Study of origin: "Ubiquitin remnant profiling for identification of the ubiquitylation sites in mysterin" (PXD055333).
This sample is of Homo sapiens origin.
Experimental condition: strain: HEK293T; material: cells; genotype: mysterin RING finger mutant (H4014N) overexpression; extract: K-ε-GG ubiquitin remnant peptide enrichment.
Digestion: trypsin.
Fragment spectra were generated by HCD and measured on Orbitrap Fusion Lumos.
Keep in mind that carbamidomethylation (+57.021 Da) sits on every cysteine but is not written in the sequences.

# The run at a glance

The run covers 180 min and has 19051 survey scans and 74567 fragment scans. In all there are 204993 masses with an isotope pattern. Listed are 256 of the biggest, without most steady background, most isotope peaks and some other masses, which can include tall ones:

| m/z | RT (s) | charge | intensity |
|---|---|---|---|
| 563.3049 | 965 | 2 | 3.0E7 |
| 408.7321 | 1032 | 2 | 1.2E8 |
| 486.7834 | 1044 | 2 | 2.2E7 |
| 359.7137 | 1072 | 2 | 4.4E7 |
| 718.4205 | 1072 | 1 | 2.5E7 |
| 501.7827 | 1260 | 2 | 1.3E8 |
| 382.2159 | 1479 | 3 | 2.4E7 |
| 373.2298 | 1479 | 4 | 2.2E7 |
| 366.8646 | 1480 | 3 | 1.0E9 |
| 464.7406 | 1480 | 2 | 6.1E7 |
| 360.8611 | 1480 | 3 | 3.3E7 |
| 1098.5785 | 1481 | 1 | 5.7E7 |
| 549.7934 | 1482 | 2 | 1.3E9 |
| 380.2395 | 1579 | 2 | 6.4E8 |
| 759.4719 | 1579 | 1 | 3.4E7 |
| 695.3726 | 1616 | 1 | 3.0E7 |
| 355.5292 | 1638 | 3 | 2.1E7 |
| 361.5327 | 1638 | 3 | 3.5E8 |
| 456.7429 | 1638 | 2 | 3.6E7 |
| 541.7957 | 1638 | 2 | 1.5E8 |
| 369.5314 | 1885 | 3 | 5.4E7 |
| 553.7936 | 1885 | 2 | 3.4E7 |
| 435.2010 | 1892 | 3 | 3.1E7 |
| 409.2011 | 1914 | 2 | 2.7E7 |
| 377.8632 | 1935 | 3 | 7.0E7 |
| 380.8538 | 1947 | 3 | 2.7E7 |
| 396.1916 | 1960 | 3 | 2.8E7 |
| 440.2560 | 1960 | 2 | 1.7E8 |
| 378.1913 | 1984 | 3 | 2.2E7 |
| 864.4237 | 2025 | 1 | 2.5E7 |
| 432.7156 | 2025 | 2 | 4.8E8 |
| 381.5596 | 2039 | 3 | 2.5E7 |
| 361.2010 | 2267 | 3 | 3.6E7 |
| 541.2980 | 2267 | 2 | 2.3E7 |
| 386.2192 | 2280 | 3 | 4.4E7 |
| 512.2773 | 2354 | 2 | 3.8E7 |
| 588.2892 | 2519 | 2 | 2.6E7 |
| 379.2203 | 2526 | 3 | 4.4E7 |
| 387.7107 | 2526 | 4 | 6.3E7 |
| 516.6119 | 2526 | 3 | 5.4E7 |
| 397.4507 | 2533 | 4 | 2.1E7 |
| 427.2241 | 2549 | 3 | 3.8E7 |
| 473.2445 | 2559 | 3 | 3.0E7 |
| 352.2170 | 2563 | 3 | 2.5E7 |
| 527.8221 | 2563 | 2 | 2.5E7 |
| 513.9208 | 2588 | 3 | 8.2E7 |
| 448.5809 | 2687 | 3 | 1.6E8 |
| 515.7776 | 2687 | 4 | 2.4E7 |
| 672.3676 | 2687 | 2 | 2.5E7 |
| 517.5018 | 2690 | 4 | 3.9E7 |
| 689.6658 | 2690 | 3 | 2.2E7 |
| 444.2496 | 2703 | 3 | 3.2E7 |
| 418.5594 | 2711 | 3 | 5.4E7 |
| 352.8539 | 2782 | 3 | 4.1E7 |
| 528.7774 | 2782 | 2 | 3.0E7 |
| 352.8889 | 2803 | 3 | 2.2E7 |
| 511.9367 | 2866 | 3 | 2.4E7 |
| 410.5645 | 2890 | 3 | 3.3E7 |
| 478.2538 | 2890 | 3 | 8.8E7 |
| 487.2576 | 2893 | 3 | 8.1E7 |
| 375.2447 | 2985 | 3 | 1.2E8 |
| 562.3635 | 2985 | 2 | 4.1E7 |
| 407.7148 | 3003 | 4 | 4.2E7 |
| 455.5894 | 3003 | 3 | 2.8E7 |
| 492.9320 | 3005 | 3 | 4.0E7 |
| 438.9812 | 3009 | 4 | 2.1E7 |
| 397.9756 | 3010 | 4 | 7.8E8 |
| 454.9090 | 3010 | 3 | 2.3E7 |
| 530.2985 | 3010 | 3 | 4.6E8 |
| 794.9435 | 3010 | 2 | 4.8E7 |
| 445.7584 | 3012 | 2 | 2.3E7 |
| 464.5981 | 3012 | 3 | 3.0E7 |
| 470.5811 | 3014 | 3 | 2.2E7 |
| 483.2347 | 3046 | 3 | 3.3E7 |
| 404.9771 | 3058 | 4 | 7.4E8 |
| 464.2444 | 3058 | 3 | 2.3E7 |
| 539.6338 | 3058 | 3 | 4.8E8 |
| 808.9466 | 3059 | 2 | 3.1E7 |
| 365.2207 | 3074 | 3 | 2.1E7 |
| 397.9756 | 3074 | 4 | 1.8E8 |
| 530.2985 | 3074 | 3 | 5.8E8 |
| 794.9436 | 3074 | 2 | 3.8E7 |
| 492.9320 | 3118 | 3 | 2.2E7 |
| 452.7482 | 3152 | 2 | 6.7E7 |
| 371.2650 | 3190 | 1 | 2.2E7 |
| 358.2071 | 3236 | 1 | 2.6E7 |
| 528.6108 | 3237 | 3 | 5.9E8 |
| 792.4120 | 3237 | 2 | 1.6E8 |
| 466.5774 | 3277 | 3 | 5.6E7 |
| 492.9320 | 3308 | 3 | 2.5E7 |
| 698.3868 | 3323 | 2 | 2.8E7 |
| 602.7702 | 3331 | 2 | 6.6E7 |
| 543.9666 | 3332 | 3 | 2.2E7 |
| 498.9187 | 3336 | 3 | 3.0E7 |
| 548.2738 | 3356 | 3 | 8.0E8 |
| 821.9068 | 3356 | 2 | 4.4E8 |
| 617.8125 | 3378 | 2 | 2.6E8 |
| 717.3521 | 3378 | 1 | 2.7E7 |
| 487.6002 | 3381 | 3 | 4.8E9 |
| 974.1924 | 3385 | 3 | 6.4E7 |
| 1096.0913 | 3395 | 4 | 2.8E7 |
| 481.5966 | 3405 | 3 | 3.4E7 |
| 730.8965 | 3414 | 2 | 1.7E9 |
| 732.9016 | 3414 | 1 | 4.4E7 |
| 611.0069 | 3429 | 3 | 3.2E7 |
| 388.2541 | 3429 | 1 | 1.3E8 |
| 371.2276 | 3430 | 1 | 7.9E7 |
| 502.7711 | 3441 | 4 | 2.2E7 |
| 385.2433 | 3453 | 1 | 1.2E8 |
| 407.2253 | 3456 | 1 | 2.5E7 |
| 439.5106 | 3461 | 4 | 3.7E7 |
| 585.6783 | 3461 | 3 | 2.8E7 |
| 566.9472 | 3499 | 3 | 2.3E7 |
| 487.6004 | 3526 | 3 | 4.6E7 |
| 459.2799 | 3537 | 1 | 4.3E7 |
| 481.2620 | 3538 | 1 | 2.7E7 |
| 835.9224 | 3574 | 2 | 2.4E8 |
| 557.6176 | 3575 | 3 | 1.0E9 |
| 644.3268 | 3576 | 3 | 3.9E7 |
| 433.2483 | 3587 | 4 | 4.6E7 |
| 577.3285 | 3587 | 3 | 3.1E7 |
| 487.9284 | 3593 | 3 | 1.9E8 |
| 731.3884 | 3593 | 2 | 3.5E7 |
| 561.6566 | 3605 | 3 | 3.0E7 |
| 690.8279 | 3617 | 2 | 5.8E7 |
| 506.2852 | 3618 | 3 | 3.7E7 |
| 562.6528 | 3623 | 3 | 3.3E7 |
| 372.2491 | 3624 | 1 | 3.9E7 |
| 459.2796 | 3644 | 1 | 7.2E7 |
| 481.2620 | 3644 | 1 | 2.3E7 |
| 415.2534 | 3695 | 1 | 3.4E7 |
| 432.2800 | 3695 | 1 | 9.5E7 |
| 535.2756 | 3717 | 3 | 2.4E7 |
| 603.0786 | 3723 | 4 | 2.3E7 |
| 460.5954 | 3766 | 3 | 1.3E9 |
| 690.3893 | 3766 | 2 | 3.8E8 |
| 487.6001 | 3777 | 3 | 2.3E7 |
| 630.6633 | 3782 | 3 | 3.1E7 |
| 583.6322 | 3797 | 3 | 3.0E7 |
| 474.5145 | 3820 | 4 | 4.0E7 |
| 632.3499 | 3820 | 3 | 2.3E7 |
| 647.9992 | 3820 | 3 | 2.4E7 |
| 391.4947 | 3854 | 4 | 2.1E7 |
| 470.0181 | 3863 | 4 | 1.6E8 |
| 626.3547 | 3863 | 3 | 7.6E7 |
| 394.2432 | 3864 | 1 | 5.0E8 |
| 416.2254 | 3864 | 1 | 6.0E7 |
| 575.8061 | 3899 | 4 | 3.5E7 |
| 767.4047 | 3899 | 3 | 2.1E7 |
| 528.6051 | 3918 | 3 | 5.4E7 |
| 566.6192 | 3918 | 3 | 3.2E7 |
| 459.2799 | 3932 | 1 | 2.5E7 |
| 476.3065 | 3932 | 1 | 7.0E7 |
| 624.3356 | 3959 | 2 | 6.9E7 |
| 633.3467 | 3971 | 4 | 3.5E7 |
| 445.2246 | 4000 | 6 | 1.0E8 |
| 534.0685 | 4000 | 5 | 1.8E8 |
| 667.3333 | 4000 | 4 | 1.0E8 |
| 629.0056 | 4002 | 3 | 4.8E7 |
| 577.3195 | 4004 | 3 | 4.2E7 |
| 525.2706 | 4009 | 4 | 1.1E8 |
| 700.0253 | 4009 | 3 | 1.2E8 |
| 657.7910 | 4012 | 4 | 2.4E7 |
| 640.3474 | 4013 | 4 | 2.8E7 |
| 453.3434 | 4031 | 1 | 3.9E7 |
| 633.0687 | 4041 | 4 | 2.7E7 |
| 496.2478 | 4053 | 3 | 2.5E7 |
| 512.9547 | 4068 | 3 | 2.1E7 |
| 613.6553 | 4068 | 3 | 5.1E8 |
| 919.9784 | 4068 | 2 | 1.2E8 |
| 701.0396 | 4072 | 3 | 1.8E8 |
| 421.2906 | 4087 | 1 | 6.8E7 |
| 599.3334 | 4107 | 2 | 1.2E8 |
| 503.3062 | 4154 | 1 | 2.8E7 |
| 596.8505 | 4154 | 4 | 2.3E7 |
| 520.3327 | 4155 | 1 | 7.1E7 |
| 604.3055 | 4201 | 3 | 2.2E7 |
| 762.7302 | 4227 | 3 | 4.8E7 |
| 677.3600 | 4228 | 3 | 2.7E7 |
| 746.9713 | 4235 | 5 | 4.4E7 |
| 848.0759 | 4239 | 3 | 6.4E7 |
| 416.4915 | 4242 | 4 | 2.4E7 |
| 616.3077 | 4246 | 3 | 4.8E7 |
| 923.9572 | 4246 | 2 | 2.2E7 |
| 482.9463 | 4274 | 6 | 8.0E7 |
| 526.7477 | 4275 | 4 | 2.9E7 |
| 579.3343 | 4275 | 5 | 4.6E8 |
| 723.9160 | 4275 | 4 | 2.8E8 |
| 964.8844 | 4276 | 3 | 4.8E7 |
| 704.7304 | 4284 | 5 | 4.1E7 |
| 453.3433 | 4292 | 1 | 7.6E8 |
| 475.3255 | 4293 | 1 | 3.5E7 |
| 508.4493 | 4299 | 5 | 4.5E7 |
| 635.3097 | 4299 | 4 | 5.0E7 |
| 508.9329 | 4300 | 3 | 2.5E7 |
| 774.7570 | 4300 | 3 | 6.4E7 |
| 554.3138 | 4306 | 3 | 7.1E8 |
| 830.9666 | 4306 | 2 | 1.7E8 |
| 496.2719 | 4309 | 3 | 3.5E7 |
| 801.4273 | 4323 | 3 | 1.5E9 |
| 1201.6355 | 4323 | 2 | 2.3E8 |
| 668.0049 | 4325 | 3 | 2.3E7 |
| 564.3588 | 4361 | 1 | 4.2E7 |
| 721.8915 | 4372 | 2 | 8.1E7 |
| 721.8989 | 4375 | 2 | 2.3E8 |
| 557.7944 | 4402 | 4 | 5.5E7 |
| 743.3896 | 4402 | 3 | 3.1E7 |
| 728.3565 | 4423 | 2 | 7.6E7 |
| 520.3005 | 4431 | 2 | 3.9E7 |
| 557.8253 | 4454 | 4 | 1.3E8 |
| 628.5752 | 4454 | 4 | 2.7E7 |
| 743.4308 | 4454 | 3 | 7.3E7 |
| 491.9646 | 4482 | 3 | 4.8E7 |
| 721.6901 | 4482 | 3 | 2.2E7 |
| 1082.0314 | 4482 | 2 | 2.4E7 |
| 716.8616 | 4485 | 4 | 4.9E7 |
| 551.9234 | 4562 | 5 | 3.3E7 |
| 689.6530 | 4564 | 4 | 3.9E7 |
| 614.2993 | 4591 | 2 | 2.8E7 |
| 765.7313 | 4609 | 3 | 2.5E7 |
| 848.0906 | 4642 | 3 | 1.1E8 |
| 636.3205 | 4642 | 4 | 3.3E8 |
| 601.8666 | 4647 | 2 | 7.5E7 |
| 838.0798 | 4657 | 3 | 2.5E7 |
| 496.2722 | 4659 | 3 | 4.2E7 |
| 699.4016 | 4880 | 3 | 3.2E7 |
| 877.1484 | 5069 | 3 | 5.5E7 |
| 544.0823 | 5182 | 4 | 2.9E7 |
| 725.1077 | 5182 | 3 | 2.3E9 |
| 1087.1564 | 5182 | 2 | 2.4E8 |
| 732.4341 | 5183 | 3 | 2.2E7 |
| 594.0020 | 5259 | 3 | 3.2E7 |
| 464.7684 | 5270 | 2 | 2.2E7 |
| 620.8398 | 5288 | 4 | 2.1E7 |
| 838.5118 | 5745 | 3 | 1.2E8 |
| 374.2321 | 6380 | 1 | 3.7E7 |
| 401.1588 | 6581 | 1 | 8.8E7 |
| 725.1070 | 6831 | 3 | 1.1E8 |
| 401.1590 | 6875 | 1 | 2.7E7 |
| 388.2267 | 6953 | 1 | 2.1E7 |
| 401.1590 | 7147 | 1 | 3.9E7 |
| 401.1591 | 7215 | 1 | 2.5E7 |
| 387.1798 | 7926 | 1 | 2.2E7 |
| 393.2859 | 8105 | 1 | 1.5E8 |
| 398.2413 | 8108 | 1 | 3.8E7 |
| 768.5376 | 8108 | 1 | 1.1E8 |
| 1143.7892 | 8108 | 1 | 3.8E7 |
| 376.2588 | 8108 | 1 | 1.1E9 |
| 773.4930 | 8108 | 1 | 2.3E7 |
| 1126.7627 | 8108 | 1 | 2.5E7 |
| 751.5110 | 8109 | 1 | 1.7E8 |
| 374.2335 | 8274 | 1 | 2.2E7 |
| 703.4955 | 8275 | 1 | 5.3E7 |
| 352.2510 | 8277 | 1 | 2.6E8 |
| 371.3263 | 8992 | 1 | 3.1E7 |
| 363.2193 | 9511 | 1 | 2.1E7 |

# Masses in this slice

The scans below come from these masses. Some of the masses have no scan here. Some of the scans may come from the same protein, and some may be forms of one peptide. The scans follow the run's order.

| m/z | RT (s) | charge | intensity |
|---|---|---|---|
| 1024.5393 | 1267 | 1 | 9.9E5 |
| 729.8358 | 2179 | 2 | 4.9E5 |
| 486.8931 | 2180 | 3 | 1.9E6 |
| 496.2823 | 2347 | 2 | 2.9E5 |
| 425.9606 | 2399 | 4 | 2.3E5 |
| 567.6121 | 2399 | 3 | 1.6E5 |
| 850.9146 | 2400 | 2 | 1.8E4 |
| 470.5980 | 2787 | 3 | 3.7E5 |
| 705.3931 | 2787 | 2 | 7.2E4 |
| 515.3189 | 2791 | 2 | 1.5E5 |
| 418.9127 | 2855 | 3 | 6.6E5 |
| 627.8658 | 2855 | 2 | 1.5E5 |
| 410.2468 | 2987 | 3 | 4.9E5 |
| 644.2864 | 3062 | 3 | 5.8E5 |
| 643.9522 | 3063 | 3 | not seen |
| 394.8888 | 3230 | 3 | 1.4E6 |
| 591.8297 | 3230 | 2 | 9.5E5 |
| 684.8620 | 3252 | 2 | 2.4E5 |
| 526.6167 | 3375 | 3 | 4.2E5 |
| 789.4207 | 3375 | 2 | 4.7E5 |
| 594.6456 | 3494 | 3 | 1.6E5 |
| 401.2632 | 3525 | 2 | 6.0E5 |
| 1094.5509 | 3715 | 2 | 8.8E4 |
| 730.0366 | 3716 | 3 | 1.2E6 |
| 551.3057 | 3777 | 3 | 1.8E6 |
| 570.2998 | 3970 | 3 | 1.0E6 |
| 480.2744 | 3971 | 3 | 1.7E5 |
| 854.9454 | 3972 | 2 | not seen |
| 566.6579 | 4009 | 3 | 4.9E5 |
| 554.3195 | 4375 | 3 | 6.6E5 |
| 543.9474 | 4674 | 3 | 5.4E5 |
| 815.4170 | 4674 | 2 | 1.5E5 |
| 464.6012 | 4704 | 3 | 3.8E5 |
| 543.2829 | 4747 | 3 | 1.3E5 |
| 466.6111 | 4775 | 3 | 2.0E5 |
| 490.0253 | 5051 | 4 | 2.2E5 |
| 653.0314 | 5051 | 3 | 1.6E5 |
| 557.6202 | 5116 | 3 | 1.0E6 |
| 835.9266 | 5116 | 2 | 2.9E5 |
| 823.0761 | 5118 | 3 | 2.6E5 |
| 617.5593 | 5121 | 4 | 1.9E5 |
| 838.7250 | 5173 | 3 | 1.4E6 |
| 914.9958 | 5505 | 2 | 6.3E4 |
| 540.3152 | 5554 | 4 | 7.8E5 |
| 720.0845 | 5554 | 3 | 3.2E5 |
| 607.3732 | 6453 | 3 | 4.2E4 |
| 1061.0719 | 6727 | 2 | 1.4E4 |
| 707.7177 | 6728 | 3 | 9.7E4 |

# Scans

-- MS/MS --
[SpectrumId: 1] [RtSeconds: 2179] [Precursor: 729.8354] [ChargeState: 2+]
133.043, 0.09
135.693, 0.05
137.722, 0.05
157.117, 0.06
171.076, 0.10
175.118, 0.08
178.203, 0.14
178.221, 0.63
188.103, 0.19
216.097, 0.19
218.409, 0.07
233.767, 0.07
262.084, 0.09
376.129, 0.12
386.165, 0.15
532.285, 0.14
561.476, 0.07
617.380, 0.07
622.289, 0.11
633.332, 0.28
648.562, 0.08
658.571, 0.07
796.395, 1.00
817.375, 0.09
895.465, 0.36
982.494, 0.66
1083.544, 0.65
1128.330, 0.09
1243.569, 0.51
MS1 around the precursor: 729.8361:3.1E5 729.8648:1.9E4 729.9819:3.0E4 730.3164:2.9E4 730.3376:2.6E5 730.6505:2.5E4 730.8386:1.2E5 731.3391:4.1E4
Annotated peaks: 175.118 is y1 | 532.285 is y3 | 633.332 is y4 | 796.395 is y5 | 895.465 is y6 | 982.494 is y7 | 1083.544 is y8 | 1243.569 is y9 | 622.289 is y9 2+ | 216.097 is b2 | 376.129 is b3 | 188.103 is a2 | 262.084 is internal TC | 133.043 is imm(C(cam))
Putative peptide: NTCTSVYTK[GG]DR [very high]

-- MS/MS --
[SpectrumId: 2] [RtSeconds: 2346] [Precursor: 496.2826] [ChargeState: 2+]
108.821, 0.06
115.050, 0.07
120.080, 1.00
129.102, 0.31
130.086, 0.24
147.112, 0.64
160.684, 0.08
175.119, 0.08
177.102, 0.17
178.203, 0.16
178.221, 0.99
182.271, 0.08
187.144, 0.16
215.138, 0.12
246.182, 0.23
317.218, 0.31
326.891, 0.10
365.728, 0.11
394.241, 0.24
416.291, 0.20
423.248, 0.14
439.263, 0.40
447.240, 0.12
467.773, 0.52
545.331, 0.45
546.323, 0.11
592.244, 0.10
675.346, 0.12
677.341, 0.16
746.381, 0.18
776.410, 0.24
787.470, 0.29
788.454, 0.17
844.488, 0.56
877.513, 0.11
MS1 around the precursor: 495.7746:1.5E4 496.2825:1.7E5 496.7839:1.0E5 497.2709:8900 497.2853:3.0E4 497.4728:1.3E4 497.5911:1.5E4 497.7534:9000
Annotated peaks: 147.112 is y1 | 246.182 is y2 | 317.218 is y3 | 416.291 is y4 | 545.331 is y5 | 787.470 is y6 | 394.241 is y6 2+ | 844.488 is y7 | 447.240 is b3 | 675.346 is b5 | 746.381 is b6 | 129.102 is y1-H2O | 130.086 is y1-NH3 | 177.102 is a2 | 120.080 is imm(F)
Putative peptide: FGK[GG]EVAVK [very high]

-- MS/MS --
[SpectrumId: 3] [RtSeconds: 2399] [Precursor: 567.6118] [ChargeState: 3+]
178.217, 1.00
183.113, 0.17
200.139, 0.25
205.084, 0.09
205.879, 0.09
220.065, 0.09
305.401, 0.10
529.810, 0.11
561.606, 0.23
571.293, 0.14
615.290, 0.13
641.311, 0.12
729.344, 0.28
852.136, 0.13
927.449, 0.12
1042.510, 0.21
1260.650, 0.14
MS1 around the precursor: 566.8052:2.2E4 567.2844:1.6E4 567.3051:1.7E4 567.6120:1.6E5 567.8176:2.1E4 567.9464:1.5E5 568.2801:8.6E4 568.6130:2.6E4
Annotated peaks: 615.290 is y5 | 729.344 is y6 | 1042.510 is y8 | 571.293 is y9 2+ | 641.311 is b6-H2O | 200.139 is a2 | 561.606 is prec-H2O 3+
Putative peptide: QVSNMVAK[GG]NAEMHK [high]

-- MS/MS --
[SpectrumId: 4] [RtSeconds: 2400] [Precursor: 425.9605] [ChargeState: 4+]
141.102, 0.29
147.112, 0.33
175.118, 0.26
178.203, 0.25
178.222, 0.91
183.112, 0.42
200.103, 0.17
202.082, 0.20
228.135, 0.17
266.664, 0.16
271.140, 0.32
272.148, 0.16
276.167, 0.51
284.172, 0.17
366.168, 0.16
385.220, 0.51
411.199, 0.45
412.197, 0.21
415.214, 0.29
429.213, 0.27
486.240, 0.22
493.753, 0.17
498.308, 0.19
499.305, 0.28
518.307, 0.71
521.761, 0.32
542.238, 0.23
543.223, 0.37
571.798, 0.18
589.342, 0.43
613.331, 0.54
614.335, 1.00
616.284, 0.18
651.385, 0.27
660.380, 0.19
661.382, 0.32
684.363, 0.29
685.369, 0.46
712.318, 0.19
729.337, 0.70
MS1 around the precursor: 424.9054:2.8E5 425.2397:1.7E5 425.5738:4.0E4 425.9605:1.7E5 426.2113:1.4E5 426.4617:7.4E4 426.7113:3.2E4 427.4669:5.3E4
Annotated peaks: 147.112 is y1 | 284.172 is y2 | 415.214 is y3 | 729.337 is y6 | 486.240 is y7 2+ | 521.761 is y8 2+ | 228.135 is b2 | 429.213 is b4 | 712.318 is y6-NH3 | 411.199 is b4-H2O | 542.238 is b5-H2O | 543.223 is b5-NH3
Putative peptide: QVSNMVAK[GG]NAEMHK [very high]

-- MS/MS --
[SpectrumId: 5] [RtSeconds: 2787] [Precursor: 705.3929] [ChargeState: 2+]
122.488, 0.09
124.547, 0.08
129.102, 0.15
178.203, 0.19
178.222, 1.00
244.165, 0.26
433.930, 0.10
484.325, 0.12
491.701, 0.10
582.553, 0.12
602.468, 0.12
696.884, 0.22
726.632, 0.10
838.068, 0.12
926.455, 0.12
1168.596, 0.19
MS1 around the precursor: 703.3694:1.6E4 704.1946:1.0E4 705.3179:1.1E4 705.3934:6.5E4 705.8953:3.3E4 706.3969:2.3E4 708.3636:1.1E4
Annotated peaks: 244.165 is y2 | 926.455 is y8 | 1168.596 is y9 | 484.325 is b3 | 129.102 is y1-H2O | 696.884 is prec-NH3 2+
Putative peptide: KIK[GG]YFEGVSPK [high]

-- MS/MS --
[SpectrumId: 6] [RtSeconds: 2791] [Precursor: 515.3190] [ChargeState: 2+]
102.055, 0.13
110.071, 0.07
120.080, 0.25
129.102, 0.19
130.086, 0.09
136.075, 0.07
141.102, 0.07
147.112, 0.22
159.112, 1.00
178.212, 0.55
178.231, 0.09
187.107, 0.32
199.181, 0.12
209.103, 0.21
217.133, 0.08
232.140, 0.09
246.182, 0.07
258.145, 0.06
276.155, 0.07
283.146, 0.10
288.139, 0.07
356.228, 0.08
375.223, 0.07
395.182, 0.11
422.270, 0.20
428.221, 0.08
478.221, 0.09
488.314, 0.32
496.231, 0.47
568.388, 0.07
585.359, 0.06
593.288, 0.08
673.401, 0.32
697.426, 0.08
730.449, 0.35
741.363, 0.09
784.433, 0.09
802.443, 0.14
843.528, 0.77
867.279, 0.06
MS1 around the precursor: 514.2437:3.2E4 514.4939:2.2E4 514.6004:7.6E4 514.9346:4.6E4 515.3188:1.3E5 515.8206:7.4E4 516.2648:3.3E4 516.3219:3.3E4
Annotated peaks: 147.112 is y1 | 276.155 is y2 | 375.223 is y3 | 730.449 is y5 | 843.528 is y6 | 422.270 is y6 2+ | 187.107 is b2 | 129.102 is y1-H2O | 130.086 is y1-NH3 | 258.145 is y2-H2O | 159.112 is a2 | 356.228 is internal LK[GG] | 102.055 is imm(E)
Putative peptide: SVLK[GG]IVEK [very high]

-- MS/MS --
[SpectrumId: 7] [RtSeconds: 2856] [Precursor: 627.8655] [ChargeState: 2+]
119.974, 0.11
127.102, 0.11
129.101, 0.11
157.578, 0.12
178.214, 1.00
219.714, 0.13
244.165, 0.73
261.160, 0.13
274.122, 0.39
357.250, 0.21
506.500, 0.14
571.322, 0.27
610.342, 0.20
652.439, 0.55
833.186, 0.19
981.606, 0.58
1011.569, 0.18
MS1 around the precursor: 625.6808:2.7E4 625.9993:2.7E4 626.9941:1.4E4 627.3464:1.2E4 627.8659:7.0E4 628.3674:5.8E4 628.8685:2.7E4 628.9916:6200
Annotated peaks: 244.165 is y2 | 357.250 is y3 | 652.439 is y6 | 981.606 is y8 | 571.322 is y9 2+ | 274.122 is b2 | 1011.569 is b8 | 129.101 is y1-H2O
Putative peptide: ICSK[GG]PVVLPK [very high]

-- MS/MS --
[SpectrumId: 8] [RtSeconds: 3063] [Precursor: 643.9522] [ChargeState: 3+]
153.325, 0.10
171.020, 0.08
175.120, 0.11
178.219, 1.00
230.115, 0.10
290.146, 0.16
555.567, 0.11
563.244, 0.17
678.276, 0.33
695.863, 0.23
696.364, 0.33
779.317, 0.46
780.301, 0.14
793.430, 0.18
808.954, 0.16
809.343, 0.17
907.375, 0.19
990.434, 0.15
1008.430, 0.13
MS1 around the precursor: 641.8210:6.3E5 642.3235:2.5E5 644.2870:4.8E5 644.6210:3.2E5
Annotated peaks: 175.120 is y1 | 290.146 is y2 | 563.244 is y5 | 678.276 is y6 | 779.317 is y7 | 907.375 is y8 | 1008.430 is y9 | 809.343 is b5 | 230.115 is internal TQ
Putative peptide: CK[GG]QMFLTQTDTGDDR [very high]

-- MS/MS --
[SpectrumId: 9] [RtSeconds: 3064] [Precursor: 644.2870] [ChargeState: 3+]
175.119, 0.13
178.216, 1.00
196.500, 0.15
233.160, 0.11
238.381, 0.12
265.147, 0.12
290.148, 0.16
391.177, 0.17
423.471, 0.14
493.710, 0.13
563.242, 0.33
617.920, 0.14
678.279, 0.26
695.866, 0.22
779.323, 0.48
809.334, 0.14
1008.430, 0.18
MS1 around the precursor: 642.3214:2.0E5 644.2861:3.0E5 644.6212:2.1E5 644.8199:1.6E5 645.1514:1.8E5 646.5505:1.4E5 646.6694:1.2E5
Annotated peaks: 175.119 is y1 | 290.148 is y2 | 563.242 is y5 | 678.279 is y6 | 779.323 is y7 | 1008.430 is y9 | 809.334 is b5
Putative peptide: CK[GG]QMFLTQTDTGDDR via the M+1 peak [very high]

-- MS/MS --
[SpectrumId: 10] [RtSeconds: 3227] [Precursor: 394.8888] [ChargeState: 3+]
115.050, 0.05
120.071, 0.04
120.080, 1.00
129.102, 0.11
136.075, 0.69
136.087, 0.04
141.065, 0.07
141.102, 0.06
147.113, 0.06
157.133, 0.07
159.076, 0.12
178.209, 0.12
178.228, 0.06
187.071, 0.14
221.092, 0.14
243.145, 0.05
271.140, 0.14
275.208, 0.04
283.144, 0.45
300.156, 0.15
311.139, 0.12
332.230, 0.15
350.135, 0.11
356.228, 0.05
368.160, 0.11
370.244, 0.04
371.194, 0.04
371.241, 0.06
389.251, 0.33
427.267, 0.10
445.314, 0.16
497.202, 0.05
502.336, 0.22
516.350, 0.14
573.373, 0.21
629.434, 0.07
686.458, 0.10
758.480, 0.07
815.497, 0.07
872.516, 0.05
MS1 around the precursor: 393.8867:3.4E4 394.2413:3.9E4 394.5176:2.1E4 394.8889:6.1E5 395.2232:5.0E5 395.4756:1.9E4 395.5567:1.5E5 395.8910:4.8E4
Annotated peaks: 147.113 is y1 | 389.251 is y2 | 502.336 is y3 | 573.373 is y4 | 686.458 is y5 | 815.497 is y6 | 872.516 is y7 | 311.139 is b2 | 368.160 is b3 | 497.202 is b4 | 129.102 is y1-H2O | 371.241 is y2-H2O | 283.144 is a2 | 159.076 is internal GE-CO | 187.071 is internal GE | 221.092 is internal YG | 300.156 is internal GEL | 350.135 is internal YGE | 356.228 is internal LK[GG] | 371.194 is internal GELA | 427.267 is internal ALK[GG] | 120.080 is imm(F) | 136.075 is imm(Y)
Putative peptide: FYGELALK[GG]K [very high]

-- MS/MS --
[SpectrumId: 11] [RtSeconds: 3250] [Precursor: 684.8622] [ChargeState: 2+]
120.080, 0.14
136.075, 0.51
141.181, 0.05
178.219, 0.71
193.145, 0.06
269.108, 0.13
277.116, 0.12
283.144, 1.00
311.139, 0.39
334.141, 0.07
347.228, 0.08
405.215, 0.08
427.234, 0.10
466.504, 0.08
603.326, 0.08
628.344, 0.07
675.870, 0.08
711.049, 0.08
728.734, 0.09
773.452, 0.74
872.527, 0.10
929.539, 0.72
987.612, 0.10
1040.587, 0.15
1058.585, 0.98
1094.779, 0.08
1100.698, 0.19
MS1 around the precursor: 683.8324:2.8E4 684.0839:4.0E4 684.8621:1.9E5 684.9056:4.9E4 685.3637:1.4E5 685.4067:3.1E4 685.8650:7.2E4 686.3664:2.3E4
Annotated peaks: 347.228 is y3 | 773.452 is y6 | 872.527 is y7 | 929.539 is y8 | 1058.585 is y9 | 603.326 is y10 2+ | 311.139 is b2 | 1040.587 is y9-H2O | 283.144 is a2 | 277.116 is internal FE | 334.141 is internal FEG | 120.080 is imm(F) | 136.075 is imm(Y)
Putative peptide: YFEGVSPK[GG]SLK [moderate]; YFEGVSPKSLK[GG] [very low]
These differ only in where the modification sits.

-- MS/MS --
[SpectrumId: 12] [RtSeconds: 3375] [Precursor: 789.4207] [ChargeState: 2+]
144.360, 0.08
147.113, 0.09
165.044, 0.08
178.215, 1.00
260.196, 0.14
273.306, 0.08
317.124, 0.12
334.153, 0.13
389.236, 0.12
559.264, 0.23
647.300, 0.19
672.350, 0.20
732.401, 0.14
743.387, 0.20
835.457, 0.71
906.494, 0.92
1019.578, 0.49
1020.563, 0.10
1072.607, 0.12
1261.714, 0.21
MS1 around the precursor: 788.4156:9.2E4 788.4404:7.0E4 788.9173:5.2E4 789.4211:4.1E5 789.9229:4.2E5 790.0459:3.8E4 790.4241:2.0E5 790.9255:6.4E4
Annotated peaks: 147.113 is y1 | 260.196 is y2 | 389.236 is y3 | 835.457 is y7 | 906.494 is y8 | 1019.578 is y9 | 1261.714 is y10 | 317.124 is b3 | 559.264 is b4 | 672.350 is b5 | 743.387 is b6
Putative peptide: MGQK[GG]IAPYSVEIK [very high]

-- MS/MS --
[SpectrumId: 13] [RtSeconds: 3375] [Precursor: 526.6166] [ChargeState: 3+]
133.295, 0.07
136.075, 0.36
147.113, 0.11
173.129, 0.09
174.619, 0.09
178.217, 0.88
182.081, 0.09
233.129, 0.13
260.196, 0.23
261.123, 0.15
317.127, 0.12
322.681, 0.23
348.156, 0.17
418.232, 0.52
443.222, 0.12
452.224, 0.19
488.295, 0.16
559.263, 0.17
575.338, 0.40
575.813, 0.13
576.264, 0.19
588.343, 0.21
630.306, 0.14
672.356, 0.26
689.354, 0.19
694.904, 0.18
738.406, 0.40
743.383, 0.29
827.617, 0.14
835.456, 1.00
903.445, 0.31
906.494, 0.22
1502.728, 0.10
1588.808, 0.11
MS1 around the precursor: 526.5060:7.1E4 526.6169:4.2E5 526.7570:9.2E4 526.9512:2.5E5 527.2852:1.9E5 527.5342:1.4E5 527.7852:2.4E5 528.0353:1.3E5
The same neutral mass as scan 12, in a different charge state and at about the same time. The peaks in common include that scan's b3, b4, b5, b6, y1, y2, y7 and y8.
Annotated peaks: 147.113 is y1 | 260.196 is y2 | 575.338 is y5 | 738.406 is y6 | 835.456 is y7 | 418.232 is y7 2+ | 906.494 is y8 | 317.127 is b3 | 559.263 is b4 | 672.356 is b5 | 743.383 is b6 | 233.129 is internal PY-CO | 261.123 is internal PY | 348.156 is internal PYS | 576.264 is internal PYSVE | 689.354 is internal PYSVEI | 136.075 is imm(Y)
Putative peptide: MGQK[GG]IAPYSVEIK [very high]

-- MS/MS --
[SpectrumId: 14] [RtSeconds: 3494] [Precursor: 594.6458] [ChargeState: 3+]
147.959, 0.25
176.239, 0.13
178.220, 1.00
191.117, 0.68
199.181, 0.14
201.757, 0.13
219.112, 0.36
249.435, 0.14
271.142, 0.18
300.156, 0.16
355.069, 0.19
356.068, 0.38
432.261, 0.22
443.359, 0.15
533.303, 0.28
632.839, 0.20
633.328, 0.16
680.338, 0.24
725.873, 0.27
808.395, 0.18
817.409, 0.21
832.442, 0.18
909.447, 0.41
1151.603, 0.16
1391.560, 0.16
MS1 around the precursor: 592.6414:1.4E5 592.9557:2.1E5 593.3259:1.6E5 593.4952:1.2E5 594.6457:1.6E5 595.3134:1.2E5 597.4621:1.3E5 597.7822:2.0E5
Annotated peaks: 432.261 is y4 | 533.303 is y5 | 680.338 is y6 | 808.395 is y7 | 909.447 is y8 | 1151.603 is y9 | 632.839 is y10 2+ | 725.873 is y12 2+ | 219.112 is b2 | 191.117 is a2 | 300.156 is internal LGE
Putative peptide: AFLGELK[GG]TQM[Oxidation]TSAVR [very high]

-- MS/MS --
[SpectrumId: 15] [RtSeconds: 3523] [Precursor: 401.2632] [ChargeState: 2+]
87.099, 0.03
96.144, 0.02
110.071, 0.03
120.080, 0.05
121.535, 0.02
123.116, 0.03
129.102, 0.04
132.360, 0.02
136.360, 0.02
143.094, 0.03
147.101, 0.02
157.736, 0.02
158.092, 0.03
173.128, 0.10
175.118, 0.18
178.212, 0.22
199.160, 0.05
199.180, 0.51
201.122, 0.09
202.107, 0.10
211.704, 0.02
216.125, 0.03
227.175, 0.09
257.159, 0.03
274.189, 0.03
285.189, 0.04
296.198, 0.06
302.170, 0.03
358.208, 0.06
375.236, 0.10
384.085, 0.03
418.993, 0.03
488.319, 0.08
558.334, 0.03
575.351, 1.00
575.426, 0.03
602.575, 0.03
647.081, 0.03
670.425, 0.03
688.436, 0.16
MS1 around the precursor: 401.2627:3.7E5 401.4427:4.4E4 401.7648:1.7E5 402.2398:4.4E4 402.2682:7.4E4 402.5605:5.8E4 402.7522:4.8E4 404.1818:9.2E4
Annotated peaks: 175.118 is y1 | 274.189 is y2 | 375.236 is y3 | 488.319 is y4 | 575.351 is y5 | 688.436 is y6 | 227.175 is b2 | 158.092 is y1-NH3 | 257.159 is y2-NH3 | 358.208 is y3-NH3 | 670.425 is y6-H2O | 296.198 is b3-H2O | 199.180 is a2 | 173.128 is internal LS-CO | 201.122 is internal LS | 302.170 is internal SIT
Putative peptide: LLSITVR [very high]

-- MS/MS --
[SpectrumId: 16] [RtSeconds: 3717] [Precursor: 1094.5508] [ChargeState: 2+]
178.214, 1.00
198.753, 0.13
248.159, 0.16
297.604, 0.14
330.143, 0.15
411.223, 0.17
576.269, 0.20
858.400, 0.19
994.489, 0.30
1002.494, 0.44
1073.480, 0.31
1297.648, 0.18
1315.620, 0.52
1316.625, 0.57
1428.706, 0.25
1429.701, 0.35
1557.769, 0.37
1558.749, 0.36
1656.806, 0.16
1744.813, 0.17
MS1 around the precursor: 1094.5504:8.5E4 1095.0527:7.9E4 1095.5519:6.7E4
Annotated peaks: 248.159 is y2 | 411.223 is y3 | 858.400 is y7 | 1073.480 is y9 | 1315.620 is y10 | 1428.706 is y11 | 1557.769 is y12 | 1656.806 is y13 | 1002.494 is y16 2+ | 1316.625 is y10 M+1 | 1429.701 is y11 M+1
Putative peptide: IAPYSVEIK[GG]NTCTSVYTK [very high]

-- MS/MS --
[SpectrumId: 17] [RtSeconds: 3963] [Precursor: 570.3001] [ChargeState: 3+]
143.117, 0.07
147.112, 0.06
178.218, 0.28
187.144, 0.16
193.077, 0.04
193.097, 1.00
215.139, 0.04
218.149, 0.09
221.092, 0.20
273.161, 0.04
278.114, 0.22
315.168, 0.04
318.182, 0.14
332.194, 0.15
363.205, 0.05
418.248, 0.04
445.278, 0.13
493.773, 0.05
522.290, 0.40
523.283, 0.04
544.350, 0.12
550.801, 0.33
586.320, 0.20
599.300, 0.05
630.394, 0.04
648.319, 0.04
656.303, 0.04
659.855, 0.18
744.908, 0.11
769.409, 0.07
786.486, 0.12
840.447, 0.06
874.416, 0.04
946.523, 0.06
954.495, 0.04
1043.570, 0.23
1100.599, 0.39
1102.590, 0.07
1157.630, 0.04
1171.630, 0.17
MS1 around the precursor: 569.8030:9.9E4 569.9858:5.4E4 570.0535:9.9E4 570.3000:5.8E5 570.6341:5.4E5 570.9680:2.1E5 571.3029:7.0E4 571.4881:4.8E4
Annotated peaks: 147.112 is y1 | 218.149 is y2 | 332.194 is y3 | 445.278 is y4 | 544.350 is y5 | 786.486 is y6 | 946.523 is y7 | 1043.570 is y8 | 522.290 is y8 2+ | 1100.599 is y9 | 550.801 is y9 2+ | 1171.630 is y10 | 586.320 is y10 2+ | 659.855 is y11 2+ | 744.908 is y13 2+ | 221.092 is b2 | 278.114 is b3 | 315.168 is y3-NH3 | 648.319 is b7-H2O | 193.097 is a2 | 318.182 is internal GLF | 599.300 is internal PCK[GG]V
Putative peptide: GYGLFAGPCK[GG]VINAK [very high]

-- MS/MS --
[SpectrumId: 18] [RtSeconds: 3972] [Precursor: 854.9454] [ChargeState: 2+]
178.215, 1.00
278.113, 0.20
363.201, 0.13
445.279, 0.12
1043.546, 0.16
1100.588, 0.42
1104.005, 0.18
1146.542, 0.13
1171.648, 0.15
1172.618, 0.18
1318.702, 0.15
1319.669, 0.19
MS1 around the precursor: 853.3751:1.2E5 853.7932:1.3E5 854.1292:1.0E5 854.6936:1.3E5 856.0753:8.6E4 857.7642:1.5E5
The same neutral mass as scan 17, at another charge and at about the same time. The peaks in common include that scan's b3, y4, y8, y9 and y10.
Annotated peaks: 445.279 is y4 | 1043.546 is y8 | 1100.588 is y9 | 1171.648 is y10 | 1318.702 is y11 | 278.113 is b3
Putative peptide: GYGLFAGPCK[GG]VINAK [high]

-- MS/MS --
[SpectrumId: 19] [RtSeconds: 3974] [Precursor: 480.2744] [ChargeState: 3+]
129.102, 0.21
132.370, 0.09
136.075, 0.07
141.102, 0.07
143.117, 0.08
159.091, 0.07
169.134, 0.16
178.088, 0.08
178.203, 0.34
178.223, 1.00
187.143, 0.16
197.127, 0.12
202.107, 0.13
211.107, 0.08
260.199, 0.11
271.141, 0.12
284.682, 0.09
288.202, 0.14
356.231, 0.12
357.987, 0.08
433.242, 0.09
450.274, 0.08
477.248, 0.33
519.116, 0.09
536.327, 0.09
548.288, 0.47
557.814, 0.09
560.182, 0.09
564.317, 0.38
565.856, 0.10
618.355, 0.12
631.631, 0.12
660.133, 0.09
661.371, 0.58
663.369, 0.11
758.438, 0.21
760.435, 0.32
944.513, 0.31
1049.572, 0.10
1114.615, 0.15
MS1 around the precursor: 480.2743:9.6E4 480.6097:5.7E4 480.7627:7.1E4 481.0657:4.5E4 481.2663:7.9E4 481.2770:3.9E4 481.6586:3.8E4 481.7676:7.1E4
Annotated peaks: 260.199 is y2 | 477.248 is y4 | 548.288 is y5 | 661.371 is y6 | 760.435 is y7 | 129.102 is y1-H2O | 202.107 is y3-NH3 2+ | 564.317 is b4-H2O
Putative peptide: EPK[GG]LPVLAGCLK [high]

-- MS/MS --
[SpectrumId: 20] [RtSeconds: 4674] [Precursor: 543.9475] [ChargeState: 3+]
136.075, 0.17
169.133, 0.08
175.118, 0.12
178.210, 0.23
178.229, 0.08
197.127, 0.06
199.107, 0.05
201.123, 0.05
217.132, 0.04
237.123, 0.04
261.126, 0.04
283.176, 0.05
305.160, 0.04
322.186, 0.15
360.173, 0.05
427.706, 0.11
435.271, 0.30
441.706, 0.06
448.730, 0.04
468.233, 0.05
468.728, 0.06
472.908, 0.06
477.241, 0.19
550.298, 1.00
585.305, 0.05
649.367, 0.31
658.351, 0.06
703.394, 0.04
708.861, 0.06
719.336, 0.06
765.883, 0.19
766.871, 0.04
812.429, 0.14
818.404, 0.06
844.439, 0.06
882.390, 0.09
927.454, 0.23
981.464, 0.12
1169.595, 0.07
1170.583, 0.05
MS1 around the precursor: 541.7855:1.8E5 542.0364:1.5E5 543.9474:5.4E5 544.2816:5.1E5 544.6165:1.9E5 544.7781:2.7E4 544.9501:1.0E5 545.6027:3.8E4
Annotated peaks: 175.118 is y1 | 322.186 is y2 | 435.271 is y3 | 550.298 is y4 | 649.367 is y5 | 812.429 is y6 | 927.454 is y7 | 1169.595 is y8 | 585.305 is y8 2+ | 765.883 is y11 2+ | 197.127 is b2 | 818.404 is b6 | 981.464 is b7 | 305.160 is y2-NH3 | 169.133 is a2 | 199.107 is internal PT | 719.336 is internal PTYK[GG]D | 136.075 is imm(Y)
Putative peptide: VPTYK[GG]DYVDLFR [very high]

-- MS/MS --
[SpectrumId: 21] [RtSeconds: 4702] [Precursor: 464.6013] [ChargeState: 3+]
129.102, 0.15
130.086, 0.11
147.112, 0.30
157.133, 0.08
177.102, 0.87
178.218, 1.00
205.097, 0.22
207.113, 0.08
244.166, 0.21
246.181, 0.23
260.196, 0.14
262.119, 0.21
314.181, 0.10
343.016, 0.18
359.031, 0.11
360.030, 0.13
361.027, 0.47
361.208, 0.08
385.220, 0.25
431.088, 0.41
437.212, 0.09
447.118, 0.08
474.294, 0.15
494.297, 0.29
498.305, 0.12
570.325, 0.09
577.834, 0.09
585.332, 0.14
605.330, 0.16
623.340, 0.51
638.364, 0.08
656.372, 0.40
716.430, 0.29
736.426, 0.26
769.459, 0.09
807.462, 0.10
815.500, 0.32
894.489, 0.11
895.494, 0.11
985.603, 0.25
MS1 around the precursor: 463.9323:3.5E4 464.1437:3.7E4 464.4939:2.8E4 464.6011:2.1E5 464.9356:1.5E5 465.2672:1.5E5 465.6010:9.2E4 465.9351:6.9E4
Annotated peaks: 147.112 is y1 | 260.196 is y2 | 494.297 is y4 | 623.340 is y5 | 736.426 is y6 | 807.462 is y7 | 894.489 is y8 | 314.181 is b2 | 385.220 is b3 | 498.305 is b4 | 585.332 is b5 | 656.372 is b6 | 769.459 is b7 | 129.102 is y1-H2O | 130.086 is y1-NH3 | 605.330 is y5-H2O | 638.364 is b6-H2O | 895.494 is y8 M+1
Putative peptide: K[GG]AALSALESFLK [very high]

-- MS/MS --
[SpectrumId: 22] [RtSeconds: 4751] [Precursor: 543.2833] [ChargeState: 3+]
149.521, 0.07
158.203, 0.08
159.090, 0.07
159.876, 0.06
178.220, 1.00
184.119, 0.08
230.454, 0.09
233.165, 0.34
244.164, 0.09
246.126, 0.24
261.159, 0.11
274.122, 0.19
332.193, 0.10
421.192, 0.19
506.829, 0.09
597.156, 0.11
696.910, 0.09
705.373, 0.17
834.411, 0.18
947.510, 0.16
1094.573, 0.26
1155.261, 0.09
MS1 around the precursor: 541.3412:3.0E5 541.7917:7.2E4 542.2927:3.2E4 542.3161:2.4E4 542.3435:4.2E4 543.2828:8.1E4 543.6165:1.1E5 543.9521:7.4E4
Annotated peaks: 332.193 is y3 | 705.373 is y5 | 834.411 is y6 | 947.510 is y7 | 1094.573 is y8 | 261.159 is b2 | 421.192 is b3 | 233.165 is a2
Putative peptide: FLCIFLEK[GG]MGQK [very high]

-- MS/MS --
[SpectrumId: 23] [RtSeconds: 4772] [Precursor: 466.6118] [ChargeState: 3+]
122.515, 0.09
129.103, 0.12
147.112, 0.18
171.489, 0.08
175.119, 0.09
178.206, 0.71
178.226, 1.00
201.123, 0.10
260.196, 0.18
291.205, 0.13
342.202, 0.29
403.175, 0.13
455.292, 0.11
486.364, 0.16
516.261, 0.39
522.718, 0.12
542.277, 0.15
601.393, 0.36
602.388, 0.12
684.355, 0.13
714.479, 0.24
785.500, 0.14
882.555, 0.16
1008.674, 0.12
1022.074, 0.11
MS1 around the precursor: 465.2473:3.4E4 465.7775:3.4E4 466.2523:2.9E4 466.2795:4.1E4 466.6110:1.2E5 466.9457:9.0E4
Annotated peaks: 147.112 is y1 | 260.196 is y2 | 486.364 is y4 | 601.393 is y5 | 714.479 is y6 | 785.500 is y7 | 882.555 is y8 | 403.175 is b2 | 516.261 is b3 | 684.355 is b5 | 129.103 is y1-H2O | 342.202 is internal LDL
Putative peptide: CK[GG]IPALDLLIK [very high]

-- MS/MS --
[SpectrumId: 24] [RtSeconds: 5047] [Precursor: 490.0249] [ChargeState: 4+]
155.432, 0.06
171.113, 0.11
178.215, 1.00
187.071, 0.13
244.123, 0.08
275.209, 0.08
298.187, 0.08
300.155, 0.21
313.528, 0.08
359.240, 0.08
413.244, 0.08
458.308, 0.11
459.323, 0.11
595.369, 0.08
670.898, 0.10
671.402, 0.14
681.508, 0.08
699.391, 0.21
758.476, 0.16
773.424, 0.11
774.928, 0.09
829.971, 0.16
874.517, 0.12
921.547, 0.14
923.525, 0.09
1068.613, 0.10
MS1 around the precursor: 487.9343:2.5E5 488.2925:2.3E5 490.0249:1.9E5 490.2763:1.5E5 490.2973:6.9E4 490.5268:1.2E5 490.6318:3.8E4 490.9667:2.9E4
Annotated peaks: 275.209 is y2 | 459.323 is y4 | 758.476 is y7 | 921.547 is y8 | 1068.613 is y9 | 699.391 is y11 2+ | 171.113 is b2 | 300.155 is b3 | 413.244 is b4
Putative peptide: IGELFSK[GG]FYGELALKK [very high]

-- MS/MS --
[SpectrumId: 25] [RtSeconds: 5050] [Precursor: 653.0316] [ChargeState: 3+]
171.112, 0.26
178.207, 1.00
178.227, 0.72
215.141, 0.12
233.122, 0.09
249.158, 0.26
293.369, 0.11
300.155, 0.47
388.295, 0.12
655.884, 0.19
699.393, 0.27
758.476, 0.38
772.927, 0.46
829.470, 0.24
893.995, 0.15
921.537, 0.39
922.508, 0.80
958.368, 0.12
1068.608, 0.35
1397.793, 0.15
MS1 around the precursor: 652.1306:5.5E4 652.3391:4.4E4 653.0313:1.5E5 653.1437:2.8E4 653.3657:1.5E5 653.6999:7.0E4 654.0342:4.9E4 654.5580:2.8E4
Same neutral mass as scan 24, at another charge and at about the same time. Recurring here: that scan's b2, b3, y7, y8, y9 and y11 2+.
Annotated peaks: 388.295 is y3 | 758.476 is y7 | 921.537 is y8 | 1068.608 is y9 | 655.884 is y10 2+ | 1397.793 is y11 | 699.393 is y11 2+ | 772.927 is y12 2+ | 829.470 is y13 2+ | 893.995 is y14 2+ | 922.508 is y15 2+ | 171.112 is b2 | 300.155 is b3
Putative peptide: IGELFSK[GG]FYGELALKK [very high]

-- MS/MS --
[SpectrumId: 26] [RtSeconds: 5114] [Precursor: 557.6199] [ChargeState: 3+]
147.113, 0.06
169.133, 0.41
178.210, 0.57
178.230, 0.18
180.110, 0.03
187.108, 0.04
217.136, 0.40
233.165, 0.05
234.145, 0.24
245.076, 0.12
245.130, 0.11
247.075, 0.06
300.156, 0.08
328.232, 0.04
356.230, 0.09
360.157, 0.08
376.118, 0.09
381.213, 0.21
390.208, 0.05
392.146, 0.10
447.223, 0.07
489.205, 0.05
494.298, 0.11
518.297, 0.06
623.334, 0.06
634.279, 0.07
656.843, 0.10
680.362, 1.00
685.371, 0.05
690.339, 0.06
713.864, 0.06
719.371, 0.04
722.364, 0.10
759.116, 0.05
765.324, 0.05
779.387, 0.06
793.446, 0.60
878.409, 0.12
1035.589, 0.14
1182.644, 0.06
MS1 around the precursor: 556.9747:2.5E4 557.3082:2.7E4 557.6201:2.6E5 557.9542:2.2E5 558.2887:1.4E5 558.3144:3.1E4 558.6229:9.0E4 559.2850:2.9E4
Annotated peaks: 147.113 is y1 | 234.145 is y2 | 381.213 is y3 | 494.298 is y4 | 623.334 is y5 | 680.362 is y6 | 793.446 is y7 | 1035.589 is y8 | 518.297 is y8 2+ | 1182.644 is y9 | 713.864 is y11 2+ | 779.387 is y12 2+ | 245.130 is b2 | 360.157 is b3 | 489.205 is b4 | 878.409 is b6 | 719.371 is b11 2+ | 217.136 is a2 | 245.076 is internal DE | 247.075 is internal MD | 300.156 is internal IGE | 328.232 is internal K[GG]I-CO | 356.230 is internal K[GG]I | 376.118 is internal MDE | 392.146 is internal DEF | 447.223 is internal GELF | 634.279 is internal DEFK[GG]
Putative peptide: LMDEFK[GG]IGELFSK [very high]

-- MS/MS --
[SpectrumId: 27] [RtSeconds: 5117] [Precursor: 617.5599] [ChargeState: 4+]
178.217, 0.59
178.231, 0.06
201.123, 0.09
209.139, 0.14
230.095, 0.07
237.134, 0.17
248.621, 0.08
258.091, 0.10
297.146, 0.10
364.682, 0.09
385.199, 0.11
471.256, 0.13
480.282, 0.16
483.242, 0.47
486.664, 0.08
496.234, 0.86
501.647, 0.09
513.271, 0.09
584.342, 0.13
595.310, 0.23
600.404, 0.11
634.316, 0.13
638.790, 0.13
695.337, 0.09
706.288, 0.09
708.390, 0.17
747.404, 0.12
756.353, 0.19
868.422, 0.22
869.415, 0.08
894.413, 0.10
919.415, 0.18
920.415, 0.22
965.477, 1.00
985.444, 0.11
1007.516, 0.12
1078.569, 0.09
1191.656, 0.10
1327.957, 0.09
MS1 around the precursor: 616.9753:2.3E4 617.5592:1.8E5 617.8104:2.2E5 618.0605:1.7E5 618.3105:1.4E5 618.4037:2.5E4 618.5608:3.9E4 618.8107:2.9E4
Annotated peaks: 480.282 is y4 | 595.310 is y5 | 708.390 is y6 | 868.422 is y7 | 965.477 is y8 | 483.242 is y8 2+ | 1078.569 is y9 | 1191.656 is y10 | 237.134 is b2 | 496.234 is b4 | 248.621 is b4 2+ | 297.146 is b5 2+ | 756.353 is b6 | 919.415 is b7 | 638.790 is b9 2+ | 695.337 is b10 2+ | 209.139 is a2 | 230.095 is internal PC-CO | 258.091 is internal PC | 471.256 is internal K[GG]DI | 584.342 is internal K[GG]DIL | 634.316 is internal YK[GG]DI | 706.288 is internal PCLDGY
Putative peptide: HVMQPYYK[GG]DILPCLDGYLK [very high]

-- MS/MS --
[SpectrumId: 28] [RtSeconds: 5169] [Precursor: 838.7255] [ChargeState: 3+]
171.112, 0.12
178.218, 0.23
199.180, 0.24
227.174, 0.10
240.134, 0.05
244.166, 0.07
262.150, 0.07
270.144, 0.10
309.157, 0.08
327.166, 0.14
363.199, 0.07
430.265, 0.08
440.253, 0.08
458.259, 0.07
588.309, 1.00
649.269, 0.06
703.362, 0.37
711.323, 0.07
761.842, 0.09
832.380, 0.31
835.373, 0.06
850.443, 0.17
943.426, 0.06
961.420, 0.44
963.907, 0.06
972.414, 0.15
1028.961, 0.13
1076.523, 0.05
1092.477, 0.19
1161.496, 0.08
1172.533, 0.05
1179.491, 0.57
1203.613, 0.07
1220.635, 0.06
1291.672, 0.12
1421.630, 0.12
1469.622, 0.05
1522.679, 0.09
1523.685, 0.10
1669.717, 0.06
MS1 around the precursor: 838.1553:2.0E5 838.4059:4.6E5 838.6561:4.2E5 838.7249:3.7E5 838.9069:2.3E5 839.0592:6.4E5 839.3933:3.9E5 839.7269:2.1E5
Annotated peaks: 262.150 is y2 | 363.199 is y3 | 588.309 is y5 | 832.380 is y7 | 961.420 is y8 | 1092.477 is y9 | 1179.491 is y10 | 1421.630 is y11 | 711.323 is y11 2+ | 1522.679 is y12 | 761.842 is y12 2+ | 835.373 is y13 2+ | 972.414 is y15 2+ | 1028.961 is y16 2+ | 1172.533 is y19 2+ | 171.112 is b2 | 458.259 is b5 | 1161.496 is y10-H2O | 963.907 is y15-NH3 2+ | 240.134 is b3-H2O | 327.166 is b4-H2O | 440.253 is b5-H2O | 430.265 is a5 | 199.180 is internal LL-CO | 227.174 is internal LL | 1523.685 is y12 M+1
Putative peptide: GLSSLLCNFTK[GG]SMEEDPQTSR [very high]

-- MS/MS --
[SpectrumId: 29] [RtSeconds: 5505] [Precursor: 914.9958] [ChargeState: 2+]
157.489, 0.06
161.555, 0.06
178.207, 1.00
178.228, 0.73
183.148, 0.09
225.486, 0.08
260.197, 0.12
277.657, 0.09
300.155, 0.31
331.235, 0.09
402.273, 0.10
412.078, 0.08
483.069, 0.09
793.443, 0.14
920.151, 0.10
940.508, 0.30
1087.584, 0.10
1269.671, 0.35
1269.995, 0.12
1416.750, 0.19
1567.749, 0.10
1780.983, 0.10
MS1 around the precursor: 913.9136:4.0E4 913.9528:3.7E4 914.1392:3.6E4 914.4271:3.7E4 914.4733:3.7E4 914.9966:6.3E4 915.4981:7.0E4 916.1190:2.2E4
Relative to scan 24, this peptide measures about 128.09 Da lighter. The peaks in common include that scan's b3. Moved by the same mass: that scan's y4 to 331.235 (y3 here), y8 to 793.443 (y7 here), y9 to 940.508 (y8 here).
Annotated peaks: 260.197 is y2 | 331.235 is y3 | 793.443 is y7 | 940.508 is y8 | 1269.671 is y10 | 1416.750 is y11 | 300.155 is b3
Putative peptide: IGELFSK[GG]FYGELALK [very high]

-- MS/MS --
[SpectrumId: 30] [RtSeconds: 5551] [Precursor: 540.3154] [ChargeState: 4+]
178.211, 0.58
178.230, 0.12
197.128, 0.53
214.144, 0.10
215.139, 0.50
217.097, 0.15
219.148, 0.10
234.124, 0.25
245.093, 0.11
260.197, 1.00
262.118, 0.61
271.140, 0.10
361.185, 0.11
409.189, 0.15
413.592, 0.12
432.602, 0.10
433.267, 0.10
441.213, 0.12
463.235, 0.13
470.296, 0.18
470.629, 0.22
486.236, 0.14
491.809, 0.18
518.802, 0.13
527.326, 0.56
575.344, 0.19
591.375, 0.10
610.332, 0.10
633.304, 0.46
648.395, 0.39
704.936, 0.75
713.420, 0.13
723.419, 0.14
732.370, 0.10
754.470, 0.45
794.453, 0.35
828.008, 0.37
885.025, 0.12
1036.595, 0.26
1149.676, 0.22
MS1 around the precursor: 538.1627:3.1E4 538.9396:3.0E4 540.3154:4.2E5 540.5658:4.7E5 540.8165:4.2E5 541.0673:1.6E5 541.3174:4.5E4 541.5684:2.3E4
Annotated peaks: 260.197 is y2 | 713.420 is y6 | 491.809 is y8 2+ | 527.326 is y9 2+ | 648.395 is y10 2+ | 432.602 is y10 3+ | 704.936 is y11 2+ | 470.296 is y11 3+ | 754.470 is y12 2+ | 828.008 is y13 2+ | 885.025 is y14 2+ | 723.419 is b11 2+ | 486.236 is b4-H2O | 633.304 is b5-H2O | 732.370 is b6-H2O | 215.139 is a2 | 234.124 is internal FN-CO | 262.118 is internal FN | 409.189 is internal FNF | 470.629 is y11 3+ M+1
Putative peptide: EIFNFVLK[GG]AIRPQIDLK [very high]

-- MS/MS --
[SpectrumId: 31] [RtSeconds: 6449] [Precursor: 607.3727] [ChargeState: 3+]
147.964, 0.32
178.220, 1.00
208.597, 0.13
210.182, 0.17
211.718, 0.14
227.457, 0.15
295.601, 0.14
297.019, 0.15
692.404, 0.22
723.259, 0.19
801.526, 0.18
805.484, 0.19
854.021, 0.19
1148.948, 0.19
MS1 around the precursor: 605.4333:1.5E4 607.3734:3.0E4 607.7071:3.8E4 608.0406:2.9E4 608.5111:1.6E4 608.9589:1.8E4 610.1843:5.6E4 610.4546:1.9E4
Annotated peaks: 801.526 is y7 | 692.404 is y12 2+ | 805.484 is y14 2+ | 854.021 is y15 2+
Putative peptide: LPLISGFYKLLSITVR [high]

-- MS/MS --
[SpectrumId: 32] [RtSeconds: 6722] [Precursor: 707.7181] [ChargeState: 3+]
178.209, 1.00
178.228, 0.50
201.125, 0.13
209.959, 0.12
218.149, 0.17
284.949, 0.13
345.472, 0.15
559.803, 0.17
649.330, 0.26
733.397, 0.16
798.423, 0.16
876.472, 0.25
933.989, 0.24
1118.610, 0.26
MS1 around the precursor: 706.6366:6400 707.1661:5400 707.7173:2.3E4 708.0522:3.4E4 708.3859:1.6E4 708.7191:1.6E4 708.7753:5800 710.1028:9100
Annotated peaks: 218.149 is y2 | 649.330 is y6 | 876.472 is y8 | 1118.610 is y9 | 559.803 is y9 2+ | 733.397 is y12 2+ | 201.125 is y2-NH3
Putative peptide: AALSALESFLK[GG]QVSNMVAK [high]

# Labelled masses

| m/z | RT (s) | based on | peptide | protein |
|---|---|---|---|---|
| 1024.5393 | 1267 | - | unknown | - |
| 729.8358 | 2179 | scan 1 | NTCTSVYTK[GG]DR | PRKDC |
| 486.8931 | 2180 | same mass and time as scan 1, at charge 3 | NTCTSVYTK[GG]DR | PRKDC |
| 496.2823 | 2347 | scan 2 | FGK[GG]EVAVK | PRKDC |
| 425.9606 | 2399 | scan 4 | QVSNMVAK[GG]NAEMHK | PRKDC |
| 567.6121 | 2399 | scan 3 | QVSNMVAK[GG]NAEMHK | PRKDC |
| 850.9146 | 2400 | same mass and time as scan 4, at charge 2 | QVSNMVAK[GG]NAEMHK | PRKDC |
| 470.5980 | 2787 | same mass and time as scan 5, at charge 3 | KIK[GG]YFEGVSPK | PRKDC |
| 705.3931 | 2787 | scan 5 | KIK[GG]YFEGVSPK | PRKDC |
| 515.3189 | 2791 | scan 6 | SVLK[GG]IVEK | PRKDC |
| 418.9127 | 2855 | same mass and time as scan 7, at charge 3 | ICSK[GG]PVVLPK | PRKDC |
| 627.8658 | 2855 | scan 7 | ICSK[GG]PVVLPK | PRKDC |
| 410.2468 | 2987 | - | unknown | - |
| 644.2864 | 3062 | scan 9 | CK[GG]QMFLTQTDTGDDR via the M+1 peak | PRKDC |
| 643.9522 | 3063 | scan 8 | CK[GG]QMFLTQTDTGDDR | PRKDC |
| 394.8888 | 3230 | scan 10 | FYGELALK[GG]K | PRKDC |
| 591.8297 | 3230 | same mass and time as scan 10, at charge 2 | FYGELALK[GG]K | PRKDC |
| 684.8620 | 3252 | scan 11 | YFEGVSPK[GG]SLK (site uncertain) | PRKDC |
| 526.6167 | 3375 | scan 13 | MGQK[GG]IAPYSVEIK | PRKDC |
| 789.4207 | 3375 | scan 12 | MGQK[GG]IAPYSVEIK | PRKDC |
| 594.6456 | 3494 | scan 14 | AFLGELK[GG]TQM[Oxidation]TSAVR | PRKDC |
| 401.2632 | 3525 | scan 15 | LLSITVR | PRKDC |
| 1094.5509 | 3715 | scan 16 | IAPYSVEIK[GG]NTCTSVYTK | PRKDC |
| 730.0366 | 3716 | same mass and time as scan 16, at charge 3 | IAPYSVEIK[GG]NTCTSVYTK | PRKDC |
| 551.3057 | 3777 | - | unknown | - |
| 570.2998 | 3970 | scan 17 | GYGLFAGPCK[GG]VINAK | PRKDC |
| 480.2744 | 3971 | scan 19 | EPK[GG]LPVLAGCLK | PRKDC |
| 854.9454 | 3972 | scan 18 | GYGLFAGPCK[GG]VINAK | PRKDC |
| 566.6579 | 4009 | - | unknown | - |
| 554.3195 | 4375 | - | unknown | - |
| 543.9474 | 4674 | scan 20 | VPTYK[GG]DYVDLFR | PRKDC |
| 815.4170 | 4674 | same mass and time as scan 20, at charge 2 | VPTYK[GG]DYVDLFR | PRKDC |
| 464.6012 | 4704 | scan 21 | K[GG]AALSALESFLK | PRKDC |
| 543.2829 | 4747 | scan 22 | FLCIFLEK[GG]MGQK | PRKDC |
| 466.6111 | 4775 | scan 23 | CK[GG]IPALDLLIK | PRKDC |
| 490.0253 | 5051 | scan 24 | IGELFSK[GG]FYGELALKK | PRKDC |
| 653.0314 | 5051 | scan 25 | IGELFSK[GG]FYGELALKK | PRKDC |
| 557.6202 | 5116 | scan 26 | LMDEFK[GG]IGELFSK | PRKDC |
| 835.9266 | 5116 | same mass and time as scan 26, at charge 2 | LMDEFK[GG]IGELFSK | PRKDC |
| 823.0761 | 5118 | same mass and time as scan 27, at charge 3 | HVMQPYYK[GG]DILPCLDGYLK | PRKDC |
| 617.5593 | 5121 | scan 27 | HVMQPYYK[GG]DILPCLDGYLK | PRKDC |
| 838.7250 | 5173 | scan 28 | GLSSLLCNFTK[GG]SMEEDPQTSR | PRKDC |
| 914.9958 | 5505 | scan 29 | IGELFSK[GG]FYGELALK | PRKDC |
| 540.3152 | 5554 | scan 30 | EIFNFVLK[GG]AIRPQIDLK | PRKDC |
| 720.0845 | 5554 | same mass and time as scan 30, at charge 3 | EIFNFVLK[GG]AIRPQIDLK | PRKDC |
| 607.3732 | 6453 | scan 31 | LPLISGFYKLLSITVR | PRKDC |
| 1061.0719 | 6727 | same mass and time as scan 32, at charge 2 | AALSALESFLK[GG]QVSNMVAK | PRKDC |
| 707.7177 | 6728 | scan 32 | AALSALESFLK[GG]QVSNMVAK | PRKDC |

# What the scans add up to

- Scans 1, 2, 3, 4, 5, 6, 7, 8, 9, 10, 11, 12, 13, 14, 15, 16, 17, 18, 19, 20, 21, 22, 23, 24, 25, 26, 27, 28, 29, 30, 31 and 32: 27 peptides of DNA-dependent protein kinase catalytic subunit (PRKDC, P78527). These scans cover residues 88-119, 123-133, 143-164, 199-263, 310-335, 365-379, 392-406, 490-499, 521-532, 571-578, 660-675, 679-692, 710-717 and 783-801 of its 4128 residues.